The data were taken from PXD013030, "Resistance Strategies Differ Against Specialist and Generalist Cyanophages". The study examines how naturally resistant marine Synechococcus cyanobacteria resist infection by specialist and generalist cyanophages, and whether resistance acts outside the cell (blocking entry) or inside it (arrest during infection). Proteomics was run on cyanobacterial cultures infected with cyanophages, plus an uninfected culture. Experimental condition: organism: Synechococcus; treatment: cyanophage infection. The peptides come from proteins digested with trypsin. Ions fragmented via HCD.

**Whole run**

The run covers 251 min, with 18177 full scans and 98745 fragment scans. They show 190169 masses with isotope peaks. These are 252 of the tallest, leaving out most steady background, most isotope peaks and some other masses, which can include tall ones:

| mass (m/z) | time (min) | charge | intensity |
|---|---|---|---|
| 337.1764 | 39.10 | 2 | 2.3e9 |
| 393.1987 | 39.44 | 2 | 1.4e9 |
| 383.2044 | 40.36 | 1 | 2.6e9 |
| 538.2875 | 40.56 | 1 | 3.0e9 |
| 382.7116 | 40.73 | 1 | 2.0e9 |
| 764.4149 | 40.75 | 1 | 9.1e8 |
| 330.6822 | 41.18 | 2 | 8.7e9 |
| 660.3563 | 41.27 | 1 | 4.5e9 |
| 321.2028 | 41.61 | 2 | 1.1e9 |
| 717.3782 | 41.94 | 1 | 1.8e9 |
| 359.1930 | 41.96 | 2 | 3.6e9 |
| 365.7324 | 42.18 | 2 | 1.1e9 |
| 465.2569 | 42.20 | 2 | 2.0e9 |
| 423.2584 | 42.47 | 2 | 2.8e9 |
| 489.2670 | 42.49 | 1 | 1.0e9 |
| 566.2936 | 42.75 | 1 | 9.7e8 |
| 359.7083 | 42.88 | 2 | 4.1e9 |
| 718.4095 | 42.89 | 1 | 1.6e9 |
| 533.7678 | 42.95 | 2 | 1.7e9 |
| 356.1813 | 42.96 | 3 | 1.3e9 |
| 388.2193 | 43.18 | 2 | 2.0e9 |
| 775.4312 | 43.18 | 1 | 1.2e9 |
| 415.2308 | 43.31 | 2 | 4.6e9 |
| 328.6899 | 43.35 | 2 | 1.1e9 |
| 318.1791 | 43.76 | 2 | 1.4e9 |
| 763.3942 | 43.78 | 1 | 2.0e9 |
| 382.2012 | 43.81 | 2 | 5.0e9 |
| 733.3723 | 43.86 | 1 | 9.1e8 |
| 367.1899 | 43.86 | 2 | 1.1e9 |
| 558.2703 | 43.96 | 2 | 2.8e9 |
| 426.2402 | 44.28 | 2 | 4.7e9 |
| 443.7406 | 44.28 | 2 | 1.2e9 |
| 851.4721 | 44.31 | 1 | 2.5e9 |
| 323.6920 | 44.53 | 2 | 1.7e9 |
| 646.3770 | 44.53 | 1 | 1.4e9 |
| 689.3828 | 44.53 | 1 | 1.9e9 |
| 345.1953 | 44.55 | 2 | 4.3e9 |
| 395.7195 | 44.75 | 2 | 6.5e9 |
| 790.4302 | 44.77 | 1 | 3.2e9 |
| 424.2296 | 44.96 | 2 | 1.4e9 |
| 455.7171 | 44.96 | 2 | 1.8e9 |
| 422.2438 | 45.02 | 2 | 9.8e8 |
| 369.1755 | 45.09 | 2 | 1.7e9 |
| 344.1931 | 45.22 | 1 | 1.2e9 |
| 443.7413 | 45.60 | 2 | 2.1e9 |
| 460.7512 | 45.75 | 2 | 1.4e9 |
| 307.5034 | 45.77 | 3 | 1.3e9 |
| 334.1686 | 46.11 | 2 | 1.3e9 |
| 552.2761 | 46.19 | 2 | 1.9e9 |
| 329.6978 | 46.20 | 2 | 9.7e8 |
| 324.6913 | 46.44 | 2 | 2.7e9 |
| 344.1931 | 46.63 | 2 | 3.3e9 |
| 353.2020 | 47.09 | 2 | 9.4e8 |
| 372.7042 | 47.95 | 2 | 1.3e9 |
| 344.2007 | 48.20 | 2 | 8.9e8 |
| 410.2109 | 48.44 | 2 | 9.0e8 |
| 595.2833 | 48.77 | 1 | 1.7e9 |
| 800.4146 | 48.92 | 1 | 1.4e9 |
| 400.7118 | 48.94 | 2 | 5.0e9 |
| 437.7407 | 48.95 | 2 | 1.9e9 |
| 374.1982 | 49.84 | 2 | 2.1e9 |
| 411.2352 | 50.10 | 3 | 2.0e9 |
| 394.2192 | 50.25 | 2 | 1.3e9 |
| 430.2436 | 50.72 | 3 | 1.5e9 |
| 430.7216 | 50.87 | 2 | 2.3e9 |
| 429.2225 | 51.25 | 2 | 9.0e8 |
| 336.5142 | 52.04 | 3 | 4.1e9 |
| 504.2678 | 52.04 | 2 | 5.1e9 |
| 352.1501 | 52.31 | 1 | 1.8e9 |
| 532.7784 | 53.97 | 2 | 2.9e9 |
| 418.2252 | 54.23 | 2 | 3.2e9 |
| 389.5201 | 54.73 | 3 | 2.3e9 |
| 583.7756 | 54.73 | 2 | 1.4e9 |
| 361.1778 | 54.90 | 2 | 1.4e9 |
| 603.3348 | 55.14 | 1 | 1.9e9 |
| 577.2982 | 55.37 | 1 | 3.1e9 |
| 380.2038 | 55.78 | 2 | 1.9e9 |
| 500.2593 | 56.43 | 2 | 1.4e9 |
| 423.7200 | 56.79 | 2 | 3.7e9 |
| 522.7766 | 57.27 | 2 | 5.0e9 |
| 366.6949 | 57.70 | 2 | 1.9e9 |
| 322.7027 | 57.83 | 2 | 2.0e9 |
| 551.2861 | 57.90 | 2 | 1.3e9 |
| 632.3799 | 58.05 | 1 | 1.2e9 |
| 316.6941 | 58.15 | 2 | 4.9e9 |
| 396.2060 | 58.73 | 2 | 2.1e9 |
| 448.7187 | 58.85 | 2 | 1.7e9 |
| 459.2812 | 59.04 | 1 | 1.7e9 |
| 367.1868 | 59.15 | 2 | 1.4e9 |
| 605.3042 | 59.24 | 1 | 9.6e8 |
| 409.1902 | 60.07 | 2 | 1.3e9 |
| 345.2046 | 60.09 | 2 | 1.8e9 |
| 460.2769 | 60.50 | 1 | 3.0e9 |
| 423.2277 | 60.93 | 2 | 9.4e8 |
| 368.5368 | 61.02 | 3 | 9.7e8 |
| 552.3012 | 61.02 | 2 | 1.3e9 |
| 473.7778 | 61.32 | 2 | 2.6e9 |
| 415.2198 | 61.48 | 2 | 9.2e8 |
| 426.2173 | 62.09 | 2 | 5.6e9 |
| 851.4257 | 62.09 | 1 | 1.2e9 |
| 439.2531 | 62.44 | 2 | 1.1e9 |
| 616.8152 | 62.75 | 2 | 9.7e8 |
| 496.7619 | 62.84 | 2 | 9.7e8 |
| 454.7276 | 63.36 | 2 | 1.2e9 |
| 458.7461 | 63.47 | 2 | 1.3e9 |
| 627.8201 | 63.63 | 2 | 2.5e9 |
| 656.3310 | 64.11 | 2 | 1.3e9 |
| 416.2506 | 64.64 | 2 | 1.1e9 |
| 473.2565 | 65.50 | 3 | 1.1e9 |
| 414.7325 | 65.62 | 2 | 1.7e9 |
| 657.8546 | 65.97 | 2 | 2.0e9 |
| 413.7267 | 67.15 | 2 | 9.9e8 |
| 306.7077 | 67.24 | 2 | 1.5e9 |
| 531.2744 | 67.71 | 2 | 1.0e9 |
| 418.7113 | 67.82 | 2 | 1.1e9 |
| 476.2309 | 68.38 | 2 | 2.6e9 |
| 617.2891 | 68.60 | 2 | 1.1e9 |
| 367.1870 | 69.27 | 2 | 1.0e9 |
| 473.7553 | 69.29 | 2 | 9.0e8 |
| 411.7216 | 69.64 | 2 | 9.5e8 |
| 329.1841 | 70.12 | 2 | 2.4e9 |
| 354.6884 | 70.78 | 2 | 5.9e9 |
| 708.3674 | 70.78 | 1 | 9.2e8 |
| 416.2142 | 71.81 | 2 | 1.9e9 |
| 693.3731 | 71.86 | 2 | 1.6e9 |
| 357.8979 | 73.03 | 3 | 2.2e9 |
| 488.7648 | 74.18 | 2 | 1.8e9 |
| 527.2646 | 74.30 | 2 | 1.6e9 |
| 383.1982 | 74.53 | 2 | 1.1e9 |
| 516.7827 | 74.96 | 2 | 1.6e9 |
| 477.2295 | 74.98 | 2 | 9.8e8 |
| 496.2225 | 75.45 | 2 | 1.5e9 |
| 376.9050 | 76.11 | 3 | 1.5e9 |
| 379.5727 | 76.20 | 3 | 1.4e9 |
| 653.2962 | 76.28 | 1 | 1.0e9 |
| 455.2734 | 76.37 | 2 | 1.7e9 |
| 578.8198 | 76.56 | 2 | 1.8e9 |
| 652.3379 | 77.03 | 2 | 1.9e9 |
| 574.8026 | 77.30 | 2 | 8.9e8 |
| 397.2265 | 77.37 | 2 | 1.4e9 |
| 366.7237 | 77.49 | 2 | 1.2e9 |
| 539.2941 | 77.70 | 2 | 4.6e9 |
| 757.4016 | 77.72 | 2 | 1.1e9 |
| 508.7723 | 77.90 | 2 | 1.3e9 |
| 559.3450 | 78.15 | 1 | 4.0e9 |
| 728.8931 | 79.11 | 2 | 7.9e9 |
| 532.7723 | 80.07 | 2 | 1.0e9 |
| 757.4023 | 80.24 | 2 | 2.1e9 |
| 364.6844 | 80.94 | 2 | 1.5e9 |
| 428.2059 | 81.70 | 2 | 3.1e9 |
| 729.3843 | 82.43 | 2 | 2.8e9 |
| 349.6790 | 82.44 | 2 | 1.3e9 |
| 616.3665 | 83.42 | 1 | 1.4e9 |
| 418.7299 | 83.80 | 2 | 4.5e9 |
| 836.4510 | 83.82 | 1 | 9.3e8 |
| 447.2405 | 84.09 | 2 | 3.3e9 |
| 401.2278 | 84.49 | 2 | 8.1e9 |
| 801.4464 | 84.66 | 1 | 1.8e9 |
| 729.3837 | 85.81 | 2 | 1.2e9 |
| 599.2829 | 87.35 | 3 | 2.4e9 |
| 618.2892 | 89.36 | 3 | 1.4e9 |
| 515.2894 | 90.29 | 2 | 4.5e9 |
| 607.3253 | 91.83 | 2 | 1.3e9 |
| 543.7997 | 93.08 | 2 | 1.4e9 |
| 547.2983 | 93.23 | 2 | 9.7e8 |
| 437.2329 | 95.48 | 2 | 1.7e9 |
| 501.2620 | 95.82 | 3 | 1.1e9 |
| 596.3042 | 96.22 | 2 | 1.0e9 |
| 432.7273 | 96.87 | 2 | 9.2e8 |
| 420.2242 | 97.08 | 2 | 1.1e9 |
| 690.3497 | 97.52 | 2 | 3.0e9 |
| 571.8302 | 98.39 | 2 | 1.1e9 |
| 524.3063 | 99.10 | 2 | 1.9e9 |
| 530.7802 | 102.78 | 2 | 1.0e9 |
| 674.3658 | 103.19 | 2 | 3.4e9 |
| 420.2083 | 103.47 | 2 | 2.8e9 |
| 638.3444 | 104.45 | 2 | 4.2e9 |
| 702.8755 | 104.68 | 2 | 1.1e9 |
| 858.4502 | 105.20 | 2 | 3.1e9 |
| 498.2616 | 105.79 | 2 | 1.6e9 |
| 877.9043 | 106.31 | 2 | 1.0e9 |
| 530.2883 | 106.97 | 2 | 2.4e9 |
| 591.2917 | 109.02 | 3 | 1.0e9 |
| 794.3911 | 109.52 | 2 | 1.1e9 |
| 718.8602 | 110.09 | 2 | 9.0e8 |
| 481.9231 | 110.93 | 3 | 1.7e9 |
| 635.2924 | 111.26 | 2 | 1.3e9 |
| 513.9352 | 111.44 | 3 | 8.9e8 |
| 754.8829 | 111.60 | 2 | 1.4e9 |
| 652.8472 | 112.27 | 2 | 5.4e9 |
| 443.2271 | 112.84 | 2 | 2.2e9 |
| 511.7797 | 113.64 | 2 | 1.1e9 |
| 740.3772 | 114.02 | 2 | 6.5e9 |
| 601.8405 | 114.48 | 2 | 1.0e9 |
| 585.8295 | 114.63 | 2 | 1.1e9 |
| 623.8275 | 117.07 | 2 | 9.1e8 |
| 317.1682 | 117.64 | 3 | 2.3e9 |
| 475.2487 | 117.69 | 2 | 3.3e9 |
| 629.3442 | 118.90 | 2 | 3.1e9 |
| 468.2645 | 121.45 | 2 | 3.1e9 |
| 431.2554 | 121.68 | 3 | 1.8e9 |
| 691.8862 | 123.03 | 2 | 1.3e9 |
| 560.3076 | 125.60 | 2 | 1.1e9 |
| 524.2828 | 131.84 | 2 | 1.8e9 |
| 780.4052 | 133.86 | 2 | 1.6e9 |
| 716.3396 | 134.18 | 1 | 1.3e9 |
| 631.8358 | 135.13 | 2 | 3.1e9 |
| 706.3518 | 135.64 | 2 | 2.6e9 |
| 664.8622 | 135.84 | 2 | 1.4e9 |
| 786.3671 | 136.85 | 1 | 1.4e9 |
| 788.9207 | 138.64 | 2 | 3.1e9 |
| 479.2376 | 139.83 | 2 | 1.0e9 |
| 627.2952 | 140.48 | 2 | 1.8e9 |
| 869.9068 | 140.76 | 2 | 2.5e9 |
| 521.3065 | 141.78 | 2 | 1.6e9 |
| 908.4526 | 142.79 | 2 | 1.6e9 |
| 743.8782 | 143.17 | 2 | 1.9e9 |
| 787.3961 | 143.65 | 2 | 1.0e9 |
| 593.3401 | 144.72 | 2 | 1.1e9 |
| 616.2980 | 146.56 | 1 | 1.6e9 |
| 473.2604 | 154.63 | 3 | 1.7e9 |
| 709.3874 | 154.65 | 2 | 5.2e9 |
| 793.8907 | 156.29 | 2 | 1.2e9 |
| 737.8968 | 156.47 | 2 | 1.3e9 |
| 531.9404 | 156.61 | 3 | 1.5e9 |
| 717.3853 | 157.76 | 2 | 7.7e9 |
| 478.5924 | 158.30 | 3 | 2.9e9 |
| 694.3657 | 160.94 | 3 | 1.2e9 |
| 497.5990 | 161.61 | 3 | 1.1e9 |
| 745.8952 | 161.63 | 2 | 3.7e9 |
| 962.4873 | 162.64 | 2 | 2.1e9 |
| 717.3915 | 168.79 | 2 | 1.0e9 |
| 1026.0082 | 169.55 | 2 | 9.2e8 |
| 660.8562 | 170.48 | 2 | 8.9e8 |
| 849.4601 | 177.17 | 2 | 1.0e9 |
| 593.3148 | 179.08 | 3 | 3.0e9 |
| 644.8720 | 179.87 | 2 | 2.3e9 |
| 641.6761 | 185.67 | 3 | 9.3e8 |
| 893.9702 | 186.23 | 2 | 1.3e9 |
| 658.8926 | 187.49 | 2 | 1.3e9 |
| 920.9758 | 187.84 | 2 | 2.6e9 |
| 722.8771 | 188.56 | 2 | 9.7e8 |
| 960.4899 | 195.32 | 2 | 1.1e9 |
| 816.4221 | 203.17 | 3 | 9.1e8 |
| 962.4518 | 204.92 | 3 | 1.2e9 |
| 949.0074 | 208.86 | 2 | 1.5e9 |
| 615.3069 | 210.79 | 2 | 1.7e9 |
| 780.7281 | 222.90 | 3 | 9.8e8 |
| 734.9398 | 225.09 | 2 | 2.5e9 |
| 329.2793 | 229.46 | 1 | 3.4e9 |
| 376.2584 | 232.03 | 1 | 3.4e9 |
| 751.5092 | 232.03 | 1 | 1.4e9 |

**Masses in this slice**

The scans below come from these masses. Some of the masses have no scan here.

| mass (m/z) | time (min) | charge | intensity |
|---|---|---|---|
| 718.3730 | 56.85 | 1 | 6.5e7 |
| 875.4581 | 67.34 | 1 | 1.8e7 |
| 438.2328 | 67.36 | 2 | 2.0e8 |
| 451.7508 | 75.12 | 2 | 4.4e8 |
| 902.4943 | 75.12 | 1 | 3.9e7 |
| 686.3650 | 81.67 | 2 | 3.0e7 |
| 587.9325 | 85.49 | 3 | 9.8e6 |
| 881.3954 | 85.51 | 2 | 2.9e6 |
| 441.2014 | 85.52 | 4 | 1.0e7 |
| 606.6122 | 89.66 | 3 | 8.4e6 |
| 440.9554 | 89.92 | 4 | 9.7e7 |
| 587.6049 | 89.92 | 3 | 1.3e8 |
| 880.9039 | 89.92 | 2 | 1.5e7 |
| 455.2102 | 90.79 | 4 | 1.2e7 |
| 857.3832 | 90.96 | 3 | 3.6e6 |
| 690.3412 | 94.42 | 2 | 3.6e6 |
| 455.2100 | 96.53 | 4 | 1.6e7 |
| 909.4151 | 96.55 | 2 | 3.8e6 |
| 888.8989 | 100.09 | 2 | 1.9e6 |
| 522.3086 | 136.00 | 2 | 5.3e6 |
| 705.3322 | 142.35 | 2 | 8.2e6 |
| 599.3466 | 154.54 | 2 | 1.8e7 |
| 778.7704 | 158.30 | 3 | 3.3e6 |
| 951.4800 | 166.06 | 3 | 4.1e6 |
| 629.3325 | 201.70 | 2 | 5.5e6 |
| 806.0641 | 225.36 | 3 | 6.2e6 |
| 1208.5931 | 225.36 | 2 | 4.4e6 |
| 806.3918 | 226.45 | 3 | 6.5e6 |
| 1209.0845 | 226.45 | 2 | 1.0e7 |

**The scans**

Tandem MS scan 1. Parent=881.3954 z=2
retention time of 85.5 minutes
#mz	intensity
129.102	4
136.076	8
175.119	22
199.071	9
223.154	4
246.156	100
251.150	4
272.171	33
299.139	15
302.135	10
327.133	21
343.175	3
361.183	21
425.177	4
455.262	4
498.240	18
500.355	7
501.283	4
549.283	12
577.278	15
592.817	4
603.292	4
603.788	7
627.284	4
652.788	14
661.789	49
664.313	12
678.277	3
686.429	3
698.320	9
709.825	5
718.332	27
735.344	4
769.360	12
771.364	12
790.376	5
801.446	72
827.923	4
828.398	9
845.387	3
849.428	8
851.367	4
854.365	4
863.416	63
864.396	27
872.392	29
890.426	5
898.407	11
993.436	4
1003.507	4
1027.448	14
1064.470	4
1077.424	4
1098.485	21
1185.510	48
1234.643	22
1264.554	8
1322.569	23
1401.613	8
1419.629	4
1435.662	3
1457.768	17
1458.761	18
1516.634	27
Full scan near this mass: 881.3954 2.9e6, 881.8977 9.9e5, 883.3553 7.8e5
Ions assigned:
ion	m/z
imm Y	136.076
y1+	175.119
internal LH-CO	223.154
y2+	246.156
internal LH	251.150
a2+	299.139
b2+	327.133
y3-H2O+	343.175
y3+	361.183
internal HSAE	425.177
y4+	498.240
a4+	549.283
b4+	577.278
y5+	627.284
y12-H2O++	652.788
y12++	661.789
b5+	664.313
y6+	698.320
y13-NH3++	709.825
y13++	718.332
b6+	735.344
y7+	769.360
b7+	864.396
precursor-H2O++	872.392
y8+	898.407
b8+	993.436
y9+	1027.448
b9+	1064.470
y10+	1098.485
y11+	1185.510
b11+	1264.554
y12+	1322.569
b12+	1401.613
y13+	1435.662
b13+	1516.634
Best match: YYLHSAEEAAEHN(deam)AR
Confidence in the match: high

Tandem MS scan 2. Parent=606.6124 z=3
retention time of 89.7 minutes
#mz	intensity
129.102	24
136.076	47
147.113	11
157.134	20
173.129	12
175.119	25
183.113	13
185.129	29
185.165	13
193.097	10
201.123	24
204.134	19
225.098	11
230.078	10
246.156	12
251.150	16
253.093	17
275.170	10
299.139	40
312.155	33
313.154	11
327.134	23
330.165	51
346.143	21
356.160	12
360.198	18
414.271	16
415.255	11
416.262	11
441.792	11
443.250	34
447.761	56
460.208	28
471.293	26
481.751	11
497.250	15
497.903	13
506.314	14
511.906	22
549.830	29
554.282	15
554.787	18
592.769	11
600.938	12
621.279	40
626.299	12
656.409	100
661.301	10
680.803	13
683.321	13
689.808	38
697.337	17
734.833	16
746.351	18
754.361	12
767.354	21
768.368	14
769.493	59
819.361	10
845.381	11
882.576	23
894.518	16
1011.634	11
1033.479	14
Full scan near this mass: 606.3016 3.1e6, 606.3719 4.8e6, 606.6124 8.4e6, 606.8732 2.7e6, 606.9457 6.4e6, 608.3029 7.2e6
Ions assigned:
ion	m/z
imm Y	136.076
y1+	175.119
y2+	246.156
a2+	299.139
b2+	327.134
y3+	360.198
y12+++	460.208
y13+++	497.903
y11++	592.769
precursor-NH3+++	600.938
y5+	626.299
y12-H2O++	680.803
y12++	689.808
y6+	697.337
y13++	746.351
y7+	768.368
y14-NH3++	819.361
Best match: YYLH(cam)SAEEAAEHNAR
Confidence in the match: very low
Not ruled out: YYLHSAEE(cam)AAEHNAR (very low); YYLHSAE(cam)EAAEHNAR (very low); YYLHSAEEAAEH(cam)NAR (very low)
These differ only in where the modification sits.

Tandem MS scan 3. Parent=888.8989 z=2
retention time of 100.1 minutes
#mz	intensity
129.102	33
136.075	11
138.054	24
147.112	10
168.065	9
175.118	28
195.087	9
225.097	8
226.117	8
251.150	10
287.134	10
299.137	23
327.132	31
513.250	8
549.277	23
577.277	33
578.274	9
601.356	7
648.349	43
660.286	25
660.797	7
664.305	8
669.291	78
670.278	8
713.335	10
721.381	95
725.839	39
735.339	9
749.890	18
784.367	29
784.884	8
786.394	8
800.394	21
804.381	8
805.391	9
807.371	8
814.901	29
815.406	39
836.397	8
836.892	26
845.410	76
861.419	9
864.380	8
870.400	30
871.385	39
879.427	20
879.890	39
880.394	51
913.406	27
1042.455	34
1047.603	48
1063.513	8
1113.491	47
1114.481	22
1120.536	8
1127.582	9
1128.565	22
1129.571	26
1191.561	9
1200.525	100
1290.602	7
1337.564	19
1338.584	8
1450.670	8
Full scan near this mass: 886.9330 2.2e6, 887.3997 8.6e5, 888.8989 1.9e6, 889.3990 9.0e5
Compared with scan 1, the neutral mass is about 15.01 Da heavier. The peaks in common include that scan's b2+, b4+, b5+, b6+, b7+ and y1+. Moved by the same mass: that scan's y4+ to 513.250, y6+ to 713.335, y7+ to 784.367, y8+ to 913.406, y9+ to 1042.455.
Ions assigned:
ion	m/z
imm Y	136.075
y1+	175.118
internal HS	225.097
internal LH	251.150
a2+	299.137
b2+	327.132
y4+	513.250
a4+	549.277
b4+	577.277
y12-H2O++	660.286
b5+	664.305
y12++	669.291
y6+	713.335
y13++	725.839
b6+	735.339
y7+	784.367
y14++	807.371
b7+	864.380
precursor-H2O++	879.890
precursor-NH3++	880.394
y8+	913.406
y9+	1042.455
y10+	1113.491
y11+	1200.525
y12+	1337.564
y13+	1450.670
Best match: YYLHSAEEAAEH(ox)NAR
Confidence in the match: medium

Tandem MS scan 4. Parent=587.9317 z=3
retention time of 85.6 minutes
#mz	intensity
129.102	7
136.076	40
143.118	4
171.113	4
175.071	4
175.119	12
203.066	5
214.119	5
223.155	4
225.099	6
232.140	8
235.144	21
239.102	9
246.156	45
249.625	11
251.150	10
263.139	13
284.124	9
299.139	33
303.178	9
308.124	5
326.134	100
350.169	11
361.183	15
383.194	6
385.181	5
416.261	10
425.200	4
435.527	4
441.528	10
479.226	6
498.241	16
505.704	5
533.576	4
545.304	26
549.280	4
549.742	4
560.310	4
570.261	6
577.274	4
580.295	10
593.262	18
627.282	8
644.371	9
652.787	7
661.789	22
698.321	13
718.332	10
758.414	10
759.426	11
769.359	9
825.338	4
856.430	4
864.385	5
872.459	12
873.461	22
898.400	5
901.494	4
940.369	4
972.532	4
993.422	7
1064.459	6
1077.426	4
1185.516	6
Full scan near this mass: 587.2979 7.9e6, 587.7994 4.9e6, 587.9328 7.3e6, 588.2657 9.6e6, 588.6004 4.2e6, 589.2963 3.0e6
Same neutral mass as scan 1, at another charge and at about the same time. The peaks in common include that scan's y4+, y5+, y6+, y7+, y8+, y11+, y12++ and y13++.
Ions assigned:
ion	m/z
imm Y	136.076
y1+	175.119
internal LH-CO	223.155
internal HS	225.099
y2+	246.156
y4++	249.625
internal LH	251.150
a2+	299.139
y3+	361.183
y7++	385.181
y12+++	441.528
y13+++	479.226
y4+	498.241
y9-NH3++	505.704
y14+++	533.576
a4+	549.280
y10++	549.742
b4+	577.274
y11++	593.262
y5+	627.282
y12-H2O++	652.787
y12++	661.789
y6+	698.321
y13++	718.332
y7+	769.359
b7+	864.385
y8+	898.400
b8+	993.422
b9+	1064.459
y11+	1185.516
Best match: YYLHSAEEAAEHN(deam)AR
Confidence in the match: high

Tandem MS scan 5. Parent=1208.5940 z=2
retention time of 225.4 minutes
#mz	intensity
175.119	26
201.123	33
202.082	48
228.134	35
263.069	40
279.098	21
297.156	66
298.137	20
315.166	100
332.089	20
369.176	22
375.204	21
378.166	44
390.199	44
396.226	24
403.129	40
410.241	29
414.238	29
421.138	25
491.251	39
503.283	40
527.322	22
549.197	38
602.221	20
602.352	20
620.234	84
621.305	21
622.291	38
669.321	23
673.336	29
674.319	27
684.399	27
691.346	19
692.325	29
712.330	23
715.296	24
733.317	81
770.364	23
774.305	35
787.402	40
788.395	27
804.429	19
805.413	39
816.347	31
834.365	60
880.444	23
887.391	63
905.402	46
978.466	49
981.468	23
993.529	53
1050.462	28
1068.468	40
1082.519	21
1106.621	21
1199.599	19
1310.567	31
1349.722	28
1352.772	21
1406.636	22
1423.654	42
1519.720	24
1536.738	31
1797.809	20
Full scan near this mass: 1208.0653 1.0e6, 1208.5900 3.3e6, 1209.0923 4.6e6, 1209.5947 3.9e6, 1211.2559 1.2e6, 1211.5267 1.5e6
Ions assigned:
ion	m/z
internal SL	201.123
internal NS	202.082
internal IN	228.134
b2+	263.069
internal DY	279.098
internal INS-H2O	297.156
internal INS	315.166
b3-H2O+	332.089
internal DYV	378.166
y4+	390.199
b4-H2O+	403.129
internal QALT	414.238
b4+	421.138
internal LDYV	491.251
y5+	503.283
b5+	549.197
b6-H2O+	602.221
y6+	602.352
b6+	620.234
b7-CH4SO+	669.321
b7+	733.317
b8-CH4SO+	770.364
b8-H2O+	816.347
b8+	834.365
y8+	880.444
b9-H2O+	887.391
b9+	905.402
y9+	993.529
b10-H2O+	1050.462
b10+	1068.468
y10+	1106.621
precursor-H2O++	1199.599
b12+	1310.567
b13-NH3+	1406.636
b13+	1423.654
b14-NH3+	1519.720
b14+	1536.738
b16-NH3+	1797.809
Best match: DM(ox)SAQALTAYNQLLDYVINSLG
Confidence in the match: high

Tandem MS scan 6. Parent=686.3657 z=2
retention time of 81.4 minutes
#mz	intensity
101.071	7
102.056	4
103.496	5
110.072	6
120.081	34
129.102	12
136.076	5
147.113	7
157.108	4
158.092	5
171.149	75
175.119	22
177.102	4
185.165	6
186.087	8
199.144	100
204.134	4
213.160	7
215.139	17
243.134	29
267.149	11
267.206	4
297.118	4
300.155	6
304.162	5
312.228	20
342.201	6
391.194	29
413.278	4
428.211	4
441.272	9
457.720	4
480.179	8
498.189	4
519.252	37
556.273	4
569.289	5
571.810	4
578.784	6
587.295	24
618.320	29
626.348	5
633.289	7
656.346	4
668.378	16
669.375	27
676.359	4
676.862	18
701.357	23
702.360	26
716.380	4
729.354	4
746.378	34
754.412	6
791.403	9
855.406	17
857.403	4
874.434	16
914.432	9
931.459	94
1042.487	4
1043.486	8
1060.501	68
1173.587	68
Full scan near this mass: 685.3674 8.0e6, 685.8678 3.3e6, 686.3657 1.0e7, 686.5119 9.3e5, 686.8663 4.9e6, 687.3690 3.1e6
Ions assigned:
ion	m/z
imm Q	101.071
imm E	102.056
y1-H2O+	157.108
y1-NH3+	158.092
a2+	171.149
y1+	175.119
internal VL-CO	185.165
internal GQ	186.087
b2+	199.144
internal VL	213.160
internal LE-CO	215.139
internal LE	243.134
internal LEG	300.155
y2+	304.162
b3+	312.228
internal VLE	342.201
y3+	391.194
a4+	413.278
internal LEGQ	428.211
b4+	441.272
y8-NH3++	457.720
y4+	519.252
y10-NH3++	578.784
y10++	587.295
y5+	618.320
b6+	626.348
y6-NH3+	729.354
y6+	746.378
b7+	754.412
y7-NH3+	857.403
y7+	874.434
y8-NH3+	914.432
y8+	931.459
y9-H2O+	1042.487
y9+	1060.501
y10+	1173.587
Best match: VVLEGQQVQSER
Confidence in the match: high

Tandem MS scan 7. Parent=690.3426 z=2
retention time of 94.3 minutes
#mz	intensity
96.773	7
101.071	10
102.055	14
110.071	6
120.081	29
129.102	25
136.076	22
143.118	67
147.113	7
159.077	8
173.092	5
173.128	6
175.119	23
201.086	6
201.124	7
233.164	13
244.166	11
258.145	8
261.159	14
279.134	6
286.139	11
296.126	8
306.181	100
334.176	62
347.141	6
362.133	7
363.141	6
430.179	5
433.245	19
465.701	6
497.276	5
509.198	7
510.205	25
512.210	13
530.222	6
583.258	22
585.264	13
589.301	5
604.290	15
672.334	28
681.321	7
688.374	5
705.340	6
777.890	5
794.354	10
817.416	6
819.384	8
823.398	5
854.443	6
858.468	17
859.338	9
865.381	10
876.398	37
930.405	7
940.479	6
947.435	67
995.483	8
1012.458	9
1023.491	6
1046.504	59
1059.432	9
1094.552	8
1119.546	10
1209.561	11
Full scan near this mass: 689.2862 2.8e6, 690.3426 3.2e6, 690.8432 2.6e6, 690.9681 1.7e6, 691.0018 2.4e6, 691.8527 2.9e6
Ions assigned:
ion	m/z
imm Y	136.076
a1+	143.118
y1+	175.119
a2+	306.181
b2+	334.176
b3+	433.245
y5+	604.290
y6+	705.340
y7+	819.384
y8+	876.398
y9-NH3+	930.405
y9+	947.435
y10+	1046.504
y11+	1209.561
Best match: (cam)-LYVAGNTPNSMR
Confidence in the match: medium

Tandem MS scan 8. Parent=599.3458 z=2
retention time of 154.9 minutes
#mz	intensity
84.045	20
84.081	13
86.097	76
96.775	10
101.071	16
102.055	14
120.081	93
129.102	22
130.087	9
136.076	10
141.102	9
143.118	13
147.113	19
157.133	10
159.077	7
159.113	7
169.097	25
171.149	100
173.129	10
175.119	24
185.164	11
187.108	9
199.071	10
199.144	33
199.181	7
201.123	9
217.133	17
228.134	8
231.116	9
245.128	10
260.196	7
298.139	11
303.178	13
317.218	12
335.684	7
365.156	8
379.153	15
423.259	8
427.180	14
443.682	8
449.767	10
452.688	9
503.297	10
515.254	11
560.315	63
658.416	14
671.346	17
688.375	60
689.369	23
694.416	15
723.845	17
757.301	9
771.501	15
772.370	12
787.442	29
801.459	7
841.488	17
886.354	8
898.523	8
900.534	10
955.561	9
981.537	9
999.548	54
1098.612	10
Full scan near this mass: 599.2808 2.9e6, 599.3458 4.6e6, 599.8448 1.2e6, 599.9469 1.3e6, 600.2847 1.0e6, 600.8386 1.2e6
Ions assigned:
ion	m/z
imm K-NH3	84.081
imm L/I	86.097
imm F	120.081
y1-H2O+	129.102
y1-NH3+	130.087
imm Y	136.076
y1+	147.113
a2+	171.149
b2+	199.144
y2+	260.196
y3+	423.259
y6+	694.416
y7+	841.488
y9-H2O+	981.537
y9+	999.548
y10+	1098.612
Best match: VVGTFGTLYIK
Confidence in the match: high

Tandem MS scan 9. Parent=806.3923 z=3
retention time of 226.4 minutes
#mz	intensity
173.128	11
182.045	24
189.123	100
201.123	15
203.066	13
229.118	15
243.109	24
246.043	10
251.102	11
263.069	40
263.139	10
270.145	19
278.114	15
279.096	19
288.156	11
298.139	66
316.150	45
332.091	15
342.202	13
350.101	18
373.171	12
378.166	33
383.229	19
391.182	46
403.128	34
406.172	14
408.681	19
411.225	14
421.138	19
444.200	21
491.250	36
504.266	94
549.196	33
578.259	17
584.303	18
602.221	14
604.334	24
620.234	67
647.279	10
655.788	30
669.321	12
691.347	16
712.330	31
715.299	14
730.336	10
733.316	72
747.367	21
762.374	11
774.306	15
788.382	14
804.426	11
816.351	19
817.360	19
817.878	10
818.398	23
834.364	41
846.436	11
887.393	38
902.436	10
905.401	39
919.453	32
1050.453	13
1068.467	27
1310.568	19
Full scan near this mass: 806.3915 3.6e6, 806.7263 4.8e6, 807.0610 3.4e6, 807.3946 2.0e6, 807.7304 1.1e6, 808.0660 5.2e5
Relative to scan 5, the neutral mass is about 0.98 Da heavier. Shared peaks include scan 5's b4+, b5+, b6+, b7+, b8+, b9+, b10+ and b12+. Moved by the same mass: scan 5's y4+ to 391.182, y5+ to 504.266.
Ions assigned:
ion	m/z
internal SL-CO	173.128
y2+	189.123
internal SL	201.123
internal N(deam)S	203.066
internal LD	229.118
internal NQ	243.109
internal DY-CO	251.102
b2+	263.069
internal YV	263.139
internal YN	278.114
internal DY	279.096
internal IN(deam)S-H2O	298.139
internal IN(deam)S	316.150
b3-H2O+	332.091
internal LLD	342.202
b3+	350.101
y4-H2O+	373.171
internal DYV	378.166
y4+	391.182
b4-H2O+	403.128
internal YNQ	406.172
b4+	421.138
internal LDYV	491.250
y5+	504.266
b5+	549.196
b6-H2O+	602.221
b6+	620.234
b7-CH4SO+	669.321
b7+	733.316
b8-H2O+	816.351
b8-H2O+ 13C	817.360
b8+	834.364
b9-H2O+	887.393
b9+	905.401
b10-H2O+	1050.453
b10+	1068.467
b12+	1310.568
Best match: DM(ox)SAQALTAYNQLLDYVIN(deam)SLG
Confidence in the match: fairly high

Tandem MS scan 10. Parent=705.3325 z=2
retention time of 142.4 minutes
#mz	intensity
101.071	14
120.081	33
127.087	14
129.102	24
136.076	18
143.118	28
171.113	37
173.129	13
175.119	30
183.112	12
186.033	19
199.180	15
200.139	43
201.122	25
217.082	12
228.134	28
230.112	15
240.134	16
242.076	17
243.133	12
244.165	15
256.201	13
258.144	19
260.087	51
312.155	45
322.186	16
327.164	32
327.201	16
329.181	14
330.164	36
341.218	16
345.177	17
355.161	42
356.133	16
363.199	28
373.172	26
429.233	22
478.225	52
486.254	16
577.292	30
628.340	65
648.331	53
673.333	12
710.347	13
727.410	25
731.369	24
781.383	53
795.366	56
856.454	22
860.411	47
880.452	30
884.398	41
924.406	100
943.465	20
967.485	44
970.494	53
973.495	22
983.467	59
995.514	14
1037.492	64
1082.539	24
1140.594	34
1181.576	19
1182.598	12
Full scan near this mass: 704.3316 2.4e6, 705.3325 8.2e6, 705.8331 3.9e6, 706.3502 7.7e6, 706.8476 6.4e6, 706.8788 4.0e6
Ions assigned:
ion	m/z
y1+	175.119
b3-H2O+	242.076
b3+	260.087
a4+	345.177
b4-H2O+	355.161
y3+	363.199
b4+	373.172
internal DSLL	429.233
y4+	478.225
b5+	486.254
y5+	577.292
y6+	648.331
precursor-CH4SO++	673.333
y7-CH4SO+	731.369
y7+	795.366
y8-CH4SO+	860.411
y8+	924.406
y9-CH4SO+	973.495
b10-CH4SO+	983.467
y9+	1037.492
Best match: GDSLLEM(ox)AVDTSR
Confidence in the match: high

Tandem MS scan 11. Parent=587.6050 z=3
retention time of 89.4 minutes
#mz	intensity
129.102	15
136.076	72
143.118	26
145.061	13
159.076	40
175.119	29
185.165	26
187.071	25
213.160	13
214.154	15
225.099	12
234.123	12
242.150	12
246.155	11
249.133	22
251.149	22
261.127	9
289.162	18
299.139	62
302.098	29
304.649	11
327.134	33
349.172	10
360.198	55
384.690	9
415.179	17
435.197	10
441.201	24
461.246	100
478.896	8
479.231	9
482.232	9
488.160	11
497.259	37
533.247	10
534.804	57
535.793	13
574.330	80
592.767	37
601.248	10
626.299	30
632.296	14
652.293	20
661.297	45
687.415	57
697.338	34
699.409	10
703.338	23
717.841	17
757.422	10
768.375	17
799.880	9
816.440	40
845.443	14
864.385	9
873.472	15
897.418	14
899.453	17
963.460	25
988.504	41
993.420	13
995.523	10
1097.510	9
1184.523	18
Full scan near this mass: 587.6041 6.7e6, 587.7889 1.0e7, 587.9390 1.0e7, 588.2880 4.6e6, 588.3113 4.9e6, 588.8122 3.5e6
Compared with scan 4, this peptide measures about 0.98 Da lighter. The peaks in common include that scan's b7+, b8+, y1+ and y2+. Shifted by that mass, divided by the ion's charge: that scan's y3+ to 360.198, y4+ to 497.259, y4++ to 249.133, y5+ to 626.299, y6+ to 697.338.
Ions assigned:
ion	m/z
imm Y	136.076
y1+	175.119
y2+	246.155
y4++	249.133
a2+	299.139
y5-H2O++	304.649
b2+	327.134
y6++	349.172
y3+	360.198
y7++	384.690
y12+++	441.201
y13+++	478.896
y13+++ 13C	479.231
y4+	497.259
y14+++	533.247
y11++	592.767
y5+	626.299
y12-H2O++	652.293
y12++	661.297
y6+	697.338
y13++	717.841
y7+	768.375
b7+	864.385
y8+	897.418
b8+	993.420
y11+	1184.523
Best match: YYLHSAEEAAEHNAR
Confidence in the match: high

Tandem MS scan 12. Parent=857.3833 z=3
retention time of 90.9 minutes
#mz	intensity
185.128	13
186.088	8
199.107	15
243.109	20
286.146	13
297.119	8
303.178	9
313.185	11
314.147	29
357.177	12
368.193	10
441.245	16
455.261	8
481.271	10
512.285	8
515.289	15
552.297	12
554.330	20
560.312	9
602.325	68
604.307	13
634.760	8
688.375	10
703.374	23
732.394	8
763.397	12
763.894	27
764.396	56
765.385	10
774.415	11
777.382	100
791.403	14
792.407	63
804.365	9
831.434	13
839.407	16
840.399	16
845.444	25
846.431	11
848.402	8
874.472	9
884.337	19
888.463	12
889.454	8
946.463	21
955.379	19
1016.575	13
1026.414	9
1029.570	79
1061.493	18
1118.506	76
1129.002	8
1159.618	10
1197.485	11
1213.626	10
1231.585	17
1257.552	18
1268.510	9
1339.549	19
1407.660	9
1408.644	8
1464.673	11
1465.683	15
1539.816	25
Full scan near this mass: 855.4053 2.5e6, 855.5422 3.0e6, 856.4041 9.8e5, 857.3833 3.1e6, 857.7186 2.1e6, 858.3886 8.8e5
Ions assigned:
ion	m/z
b2+	186.088
b3+	243.109
y2-NH3+	286.146
b4-NH3+	297.119
y2+	303.178
internal AALG	313.185
b4+	314.147
internal ALGD	357.177
y5+	602.325
y6+	703.374
y7+	831.434
y8+	946.463
y9+	1061.493
y10+	1118.506
y23++	1129.002
b14+	1197.485
y11+	1231.585
b15+	1268.510
b16+	1339.549
Best match: GQGAPGQGDGEGGEAALGDDQTPTTQR
Confidence in the match: high

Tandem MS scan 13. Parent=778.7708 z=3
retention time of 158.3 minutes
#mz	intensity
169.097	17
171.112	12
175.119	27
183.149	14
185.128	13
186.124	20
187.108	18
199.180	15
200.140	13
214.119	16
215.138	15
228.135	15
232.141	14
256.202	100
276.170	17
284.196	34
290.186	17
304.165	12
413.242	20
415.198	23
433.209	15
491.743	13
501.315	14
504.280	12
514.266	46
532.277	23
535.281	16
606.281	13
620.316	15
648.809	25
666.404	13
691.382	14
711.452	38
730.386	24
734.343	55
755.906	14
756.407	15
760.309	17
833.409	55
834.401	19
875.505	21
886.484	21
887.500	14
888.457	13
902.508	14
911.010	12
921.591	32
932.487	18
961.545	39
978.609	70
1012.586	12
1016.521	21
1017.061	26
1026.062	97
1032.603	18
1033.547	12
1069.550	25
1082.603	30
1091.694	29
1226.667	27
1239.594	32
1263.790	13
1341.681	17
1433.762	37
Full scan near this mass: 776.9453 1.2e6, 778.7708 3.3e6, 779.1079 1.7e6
Ions assigned:
ion	m/z
b1+	171.112
y1+	175.119
internal AI	185.128
a2+	256.202
b2+	284.196
b3+	413.242
y4+	501.315
y6+	711.452
y17++	875.505
y18-NH3++	902.508
y18++	911.010
y8+	921.591
y19++	961.545
y9+	978.609
y20-H2O++	1017.061
y20++	1026.062
y21++	1082.603
y10+	1091.694
y12+	1263.790
Best match: (cam)-IIETADQTAATAIGPIPLPTKR
Confidence in the match: medium

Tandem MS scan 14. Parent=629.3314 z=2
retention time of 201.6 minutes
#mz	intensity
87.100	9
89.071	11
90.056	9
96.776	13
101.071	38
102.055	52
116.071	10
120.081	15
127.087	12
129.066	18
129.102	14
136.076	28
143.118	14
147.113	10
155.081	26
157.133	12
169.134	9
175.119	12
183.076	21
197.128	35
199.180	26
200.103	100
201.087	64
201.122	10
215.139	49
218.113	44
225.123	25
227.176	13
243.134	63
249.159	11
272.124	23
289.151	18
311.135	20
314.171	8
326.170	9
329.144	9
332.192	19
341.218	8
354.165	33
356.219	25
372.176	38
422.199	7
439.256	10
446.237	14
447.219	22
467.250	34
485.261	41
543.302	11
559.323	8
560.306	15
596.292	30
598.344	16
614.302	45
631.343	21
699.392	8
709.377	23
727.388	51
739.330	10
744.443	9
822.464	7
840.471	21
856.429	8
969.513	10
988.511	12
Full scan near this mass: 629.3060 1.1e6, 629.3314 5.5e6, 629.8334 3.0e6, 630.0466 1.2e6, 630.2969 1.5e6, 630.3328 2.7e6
Ions assigned:
ion	m/z
y1+	90.056
imm Q	101.071
a1+	102.055
internal LL-CO	199.180
y2-H2O+	200.103
y2-NH3+	201.087
a2+	215.139
y2+	218.113
b2-H2O+	225.123
internal LL	227.176
b2+	243.134
y3-NH3+	272.124
y3+	289.151
internal EAQ-H2O	311.135
internal LEA	314.171
internal EAQ	329.144
b3-H2O+	354.165
internal IEL	356.219
b3+	372.176
b4-H2O+	467.250
b4+	485.261
b5-H2O+	596.292
b5+	614.302
a6+	699.392
b6-H2O+	709.377
b6+	727.388
b7-H2O+	822.464
b7+	840.471
b8+	969.513
Best match: EIELELLEAQA
Confidence in the match: high

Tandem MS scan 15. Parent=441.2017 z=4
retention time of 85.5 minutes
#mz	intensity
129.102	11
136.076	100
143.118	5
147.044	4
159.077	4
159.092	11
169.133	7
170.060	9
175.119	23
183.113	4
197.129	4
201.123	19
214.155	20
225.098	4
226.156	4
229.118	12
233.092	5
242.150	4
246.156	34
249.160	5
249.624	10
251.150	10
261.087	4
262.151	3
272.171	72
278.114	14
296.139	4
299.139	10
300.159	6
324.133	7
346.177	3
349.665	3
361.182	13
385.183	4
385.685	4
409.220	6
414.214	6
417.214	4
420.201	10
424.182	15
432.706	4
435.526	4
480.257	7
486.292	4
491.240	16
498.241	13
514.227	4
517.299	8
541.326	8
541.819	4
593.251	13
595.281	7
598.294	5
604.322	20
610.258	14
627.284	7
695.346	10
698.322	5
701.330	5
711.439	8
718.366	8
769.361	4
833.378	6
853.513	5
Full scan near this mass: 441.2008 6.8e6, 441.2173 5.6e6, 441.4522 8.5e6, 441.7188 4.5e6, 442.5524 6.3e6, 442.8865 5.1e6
Same neutral mass as scan 1, at another charge and at about the same time. Shared peaks include scan 1's y1+, y2+, y3+, y4+, y5+, y6+ and y7+.
Ions assigned:
ion	m/z
imm Y	136.076
y1+	175.119
y2+	246.156
y4++	249.624
a2+	299.139
y6++	349.665
y3+	361.182
y7++	385.183
internal LHSA	409.220
internal YLH	414.214
y4+	498.241
y9++	514.227
y5-NH3+	610.258
y5+	627.284
y6+	698.322
y7+	769.361
Best match: YYLHSAEEAAEHN(deam)AR
Confidence in the match: high

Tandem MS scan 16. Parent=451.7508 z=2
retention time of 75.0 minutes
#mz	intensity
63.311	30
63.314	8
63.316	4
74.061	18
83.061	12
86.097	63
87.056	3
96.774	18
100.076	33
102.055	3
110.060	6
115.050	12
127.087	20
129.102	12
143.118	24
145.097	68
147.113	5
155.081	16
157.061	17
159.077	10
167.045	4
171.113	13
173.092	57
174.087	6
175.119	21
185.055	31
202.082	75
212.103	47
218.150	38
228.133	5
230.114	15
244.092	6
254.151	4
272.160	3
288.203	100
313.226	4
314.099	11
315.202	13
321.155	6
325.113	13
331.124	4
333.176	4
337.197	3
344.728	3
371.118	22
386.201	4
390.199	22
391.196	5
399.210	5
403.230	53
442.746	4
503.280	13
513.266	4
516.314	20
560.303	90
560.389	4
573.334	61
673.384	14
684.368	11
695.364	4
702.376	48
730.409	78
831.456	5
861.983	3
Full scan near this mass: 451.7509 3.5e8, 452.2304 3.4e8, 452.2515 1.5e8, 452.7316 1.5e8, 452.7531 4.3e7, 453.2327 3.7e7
Ions assigned:
ion	m/z
imm T	74.061
imm L/I	86.097
y1-H2O+	129.102
internal GL-CO	143.118
a2+	145.097
y1+	147.113
b2-H2O+	155.081
internal TG	159.077
internal GL	171.113
b2+	173.092
b3-H2O+	212.103
y2+	218.150
internal GLG	228.133
b3+	230.114
internal GDA	244.092
internal TGL-H2O	254.151
internal TGL	272.160
y3+	333.176
y7++	337.197
y4+	390.199
precursor-H2O++	442.746
y5+	503.280
y6+	560.303
y7+	673.384
y8+	730.409
y9+	831.456
Best match: ATGLGLGDAK
Confidence in the match: high

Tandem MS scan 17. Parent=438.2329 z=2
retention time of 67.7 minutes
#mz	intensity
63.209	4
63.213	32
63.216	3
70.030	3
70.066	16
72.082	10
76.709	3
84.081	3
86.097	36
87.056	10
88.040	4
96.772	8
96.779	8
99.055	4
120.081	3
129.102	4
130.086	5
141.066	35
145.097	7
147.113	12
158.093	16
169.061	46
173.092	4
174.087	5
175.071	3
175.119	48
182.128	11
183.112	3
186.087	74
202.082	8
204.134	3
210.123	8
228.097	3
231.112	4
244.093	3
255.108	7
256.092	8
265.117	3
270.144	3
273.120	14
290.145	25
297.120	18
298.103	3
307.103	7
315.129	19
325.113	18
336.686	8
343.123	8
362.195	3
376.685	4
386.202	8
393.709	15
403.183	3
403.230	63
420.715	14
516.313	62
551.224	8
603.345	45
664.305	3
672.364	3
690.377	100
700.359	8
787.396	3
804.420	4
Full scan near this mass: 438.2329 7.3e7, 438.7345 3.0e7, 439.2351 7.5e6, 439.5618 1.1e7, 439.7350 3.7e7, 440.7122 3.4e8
Ions assigned:
ion	m/z
imm L/I	86.097
imm N	87.056
imm D	88.040
a2+	158.093
b2-NH3+	169.061
internal NS-CO	174.087
internal SS	175.071
y1+	175.119
b2+	186.087
internal NS	202.082
b3-H2O+	255.108
b3-NH3+	256.092
b3+	273.120
y2+	290.145
y6-H2O++	336.686
b4-NH3+	343.123
y3-NH3+	386.202
y7-H2O++	393.709
y3+	403.230
y4+	516.313
y5+	603.345
y6-H2O+	672.364
y6+	690.377
y7-NH3+	787.396
y7+	804.420
Best match: ANSSLLDR
Confidence in the match: high

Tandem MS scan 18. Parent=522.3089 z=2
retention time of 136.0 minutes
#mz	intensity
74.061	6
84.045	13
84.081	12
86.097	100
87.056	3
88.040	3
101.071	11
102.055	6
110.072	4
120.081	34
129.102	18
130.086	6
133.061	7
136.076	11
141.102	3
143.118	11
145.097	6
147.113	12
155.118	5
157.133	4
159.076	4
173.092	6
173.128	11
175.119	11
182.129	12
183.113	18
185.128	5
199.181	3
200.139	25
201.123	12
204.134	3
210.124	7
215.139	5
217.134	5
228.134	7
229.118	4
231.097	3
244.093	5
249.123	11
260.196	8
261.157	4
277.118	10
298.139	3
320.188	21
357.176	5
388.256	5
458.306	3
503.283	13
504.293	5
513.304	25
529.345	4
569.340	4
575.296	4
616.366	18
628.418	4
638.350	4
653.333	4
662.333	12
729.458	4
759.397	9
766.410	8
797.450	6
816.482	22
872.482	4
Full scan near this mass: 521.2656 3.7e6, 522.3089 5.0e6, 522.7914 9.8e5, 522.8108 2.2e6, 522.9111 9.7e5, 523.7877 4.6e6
Ions assigned:
ion	m/z
imm Q-NH3	84.045
imm K-NH3	84.081
imm L/I	86.097
imm D	88.040
a1+	101.071
y1-H2O+	129.102
y1-NH3+	130.086
y1+	147.113
internal SL-CO	173.128
internal SL-H2O	183.113
a2+	200.139
internal SL	201.123
b2-H2O+	210.124
b2+	228.134
internal ID	229.118
internal DQ	244.093
y2+	260.196
b3-NH3+	298.139
internal IDQ	357.176
y3+	388.256
y4+	503.283
precursor-H2O++	513.304
y5+	616.366
b6-H2O+	638.350
b7-H2O+	766.410
y7+	816.482
Best match: QVSLIDQLK
Confidence in the match: high

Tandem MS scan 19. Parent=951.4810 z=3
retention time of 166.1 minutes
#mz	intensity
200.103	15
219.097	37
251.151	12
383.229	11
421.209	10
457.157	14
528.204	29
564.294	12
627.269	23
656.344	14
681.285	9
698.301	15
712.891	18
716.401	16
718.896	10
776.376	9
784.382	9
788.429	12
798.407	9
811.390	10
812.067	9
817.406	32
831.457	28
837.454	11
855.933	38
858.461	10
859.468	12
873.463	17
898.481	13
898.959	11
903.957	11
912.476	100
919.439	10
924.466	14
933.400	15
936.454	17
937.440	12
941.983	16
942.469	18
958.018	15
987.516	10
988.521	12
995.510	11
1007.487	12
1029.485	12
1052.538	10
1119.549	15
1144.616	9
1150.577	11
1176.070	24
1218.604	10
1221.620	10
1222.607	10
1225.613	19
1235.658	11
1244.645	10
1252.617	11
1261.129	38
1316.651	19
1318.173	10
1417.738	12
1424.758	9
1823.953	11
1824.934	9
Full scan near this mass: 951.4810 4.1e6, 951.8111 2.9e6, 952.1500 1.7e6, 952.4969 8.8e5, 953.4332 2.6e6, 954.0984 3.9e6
Ions assigned:
ion	m/z
y2+	219.097
b2+	251.151
internal PSNDN	528.204
b5+	564.294
b12++	656.344
b13++	712.891
b7+	776.376
b15++	798.407
b16++	855.933
b17-NH3++	903.957
b17++	912.476
b19-H2O++	995.510
y10+	1029.485
b20-H2O++	1052.538
b22++	1176.070
b23++	1225.613
b24-NH3++	1252.617
b24++	1261.129
b13+	1424.758
b17+	1823.953
Best match: LHANQPDAHLTLIGNDLPSNDNVALAE
Confidence in the match: fairly high

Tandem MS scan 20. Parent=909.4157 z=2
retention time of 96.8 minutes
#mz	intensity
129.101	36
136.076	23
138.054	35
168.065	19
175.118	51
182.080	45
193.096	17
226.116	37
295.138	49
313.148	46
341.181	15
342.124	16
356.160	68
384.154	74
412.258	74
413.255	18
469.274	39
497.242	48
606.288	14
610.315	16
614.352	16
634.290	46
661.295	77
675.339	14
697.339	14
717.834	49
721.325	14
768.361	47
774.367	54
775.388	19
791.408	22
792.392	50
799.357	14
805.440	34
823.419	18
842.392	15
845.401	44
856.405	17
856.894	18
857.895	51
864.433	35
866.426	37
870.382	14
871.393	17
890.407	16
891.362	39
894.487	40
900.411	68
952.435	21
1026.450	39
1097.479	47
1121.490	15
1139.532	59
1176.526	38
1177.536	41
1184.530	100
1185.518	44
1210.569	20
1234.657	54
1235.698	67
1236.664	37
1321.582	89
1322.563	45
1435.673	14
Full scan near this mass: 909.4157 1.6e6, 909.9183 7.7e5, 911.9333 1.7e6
Against scan 11, this peptide measures about 57.02 Da heavier. Recurring here: that scan's y1+, y6+, y7+, y11+ and y13++. Shifted by that mass: scan 11's b2+ to 384.154.
Ions assigned:
ion	m/z
imm Y	136.076
y1+	175.118
a1+	193.096
a2+	356.160
b2+	384.154
b3+	497.242
b4+	634.290
b11++	661.295
y6+	697.339
y13++	717.834
b5+	721.325
y7+	768.361
b6-H2O+	774.367
y14++	799.357
precursor-H2O++	900.411
y9+	1026.450
y10+	1097.479
b9+	1121.490
y11+	1184.530
b11+	1321.582
Best match: (cam)-YYLHSAEEAAEHNAR
Confidence in the match: fairly high

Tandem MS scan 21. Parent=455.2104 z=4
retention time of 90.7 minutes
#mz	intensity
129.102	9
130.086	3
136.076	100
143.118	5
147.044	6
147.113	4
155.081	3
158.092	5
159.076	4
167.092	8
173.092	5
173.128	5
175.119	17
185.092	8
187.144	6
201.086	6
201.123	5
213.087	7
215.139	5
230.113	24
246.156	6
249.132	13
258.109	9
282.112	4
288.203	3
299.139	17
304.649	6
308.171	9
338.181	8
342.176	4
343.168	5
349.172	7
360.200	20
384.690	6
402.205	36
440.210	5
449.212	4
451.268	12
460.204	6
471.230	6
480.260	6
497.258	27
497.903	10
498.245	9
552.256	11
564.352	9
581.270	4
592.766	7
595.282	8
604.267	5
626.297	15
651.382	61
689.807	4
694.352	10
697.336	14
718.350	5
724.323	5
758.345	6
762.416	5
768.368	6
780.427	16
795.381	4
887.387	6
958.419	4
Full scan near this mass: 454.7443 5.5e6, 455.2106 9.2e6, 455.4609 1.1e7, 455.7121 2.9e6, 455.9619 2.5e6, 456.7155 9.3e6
Same neutral mass as scan 20, in a different charge state, but 6 min earlier. A modification may sit on another residue here, which would move the fragments between the two sites. The peaks in common include that scan's y1+, y6+ and y7+.
Ions assigned:
ion	m/z
imm Y	136.076
y1-NH3+	158.092
internal SA	159.076
internal AE-CO	173.092
y1+	175.119
internal AE	201.086
y2+	246.156
y4++	249.132
a2+	299.139
y5-H2O++	304.649
internal LH(cam)	308.171
y3-NH3+	343.168
y6++	349.172
y3+	360.200
y7++	384.690
b3+	440.210
y8++	449.212
y12+++	460.204
y4+	497.258
y13+++	497.903
y14+++	552.256
y11++	592.766
y5+	626.297
y12++	689.807
y6+	697.336
y7+	768.368
Best match: YYLH(cam)SAEEAAEHNAR
Confidence in the match: low
Not ruled out: (cam)-YYLHSAEEAAEHNAR (very low)
These differ only in where the modification sits.

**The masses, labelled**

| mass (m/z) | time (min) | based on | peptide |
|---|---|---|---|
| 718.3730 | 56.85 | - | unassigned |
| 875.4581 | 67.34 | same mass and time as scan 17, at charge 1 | ANSSLLDR |
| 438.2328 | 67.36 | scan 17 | ANSSLLDR |
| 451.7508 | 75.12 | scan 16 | ATGLGLGDAK |
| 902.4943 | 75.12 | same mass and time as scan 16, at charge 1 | ATGLGLGDAK |
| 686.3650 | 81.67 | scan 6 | VVLEGQQVQSER |
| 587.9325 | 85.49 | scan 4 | YYLHSAEEAAEHN(deam)AR |
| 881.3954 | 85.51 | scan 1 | YYLHSAEEAAEHN(deam)AR |
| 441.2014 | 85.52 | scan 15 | YYLHSAEEAAEHN(deam)AR |
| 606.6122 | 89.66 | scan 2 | YYLH(cam)SAEEAAEHNAR (only a guess) |
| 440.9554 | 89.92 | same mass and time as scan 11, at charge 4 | YYLHSAEEAAEHNAR |
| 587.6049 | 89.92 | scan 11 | YYLHSAEEAAEHNAR |
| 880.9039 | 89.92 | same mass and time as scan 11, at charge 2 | YYLHSAEEAAEHNAR |
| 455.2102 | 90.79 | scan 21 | YYLH(cam)SAEEAAEHNAR (site uncertain) |
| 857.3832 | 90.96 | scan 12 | GQGAPGQGDGEGGEAALGDDQTPTTQR |
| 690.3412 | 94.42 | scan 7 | (cam)-LYVAGNTPNSMR (uncertain) |
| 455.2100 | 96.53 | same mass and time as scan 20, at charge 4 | (cam)-YYLHSAEEAAEHNAR |
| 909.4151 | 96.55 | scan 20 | (cam)-YYLHSAEEAAEHNAR |
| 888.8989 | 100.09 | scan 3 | YYLHSAEEAAEH(ox)NAR (uncertain) |
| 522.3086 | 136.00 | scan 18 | QVSLIDQLK |
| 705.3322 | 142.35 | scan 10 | GDSLLEM(ox)AVDTSR |
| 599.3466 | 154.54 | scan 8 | VVGTFGTLYIK |
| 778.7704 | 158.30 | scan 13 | (cam)-IIETADQTAATAIGPIPLPTKR (uncertain) |
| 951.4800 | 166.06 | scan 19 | LHANQPDAHLTLIGNDLPSNDNVALAE |
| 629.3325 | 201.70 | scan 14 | EIELELLEAQA |
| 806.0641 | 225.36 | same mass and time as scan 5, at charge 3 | DM(ox)SAQALTAYNQLLDYVINSLG |
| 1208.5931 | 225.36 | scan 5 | DM(ox)SAQALTAYNQLLDYVINSLG |
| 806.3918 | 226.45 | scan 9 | DM(ox)SAQALTAYNQLLDYVIN(deam)SLG |
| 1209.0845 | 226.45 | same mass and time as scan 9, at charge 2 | DM(ox)SAQALTAYNQLLDYVIN(deam)SLG |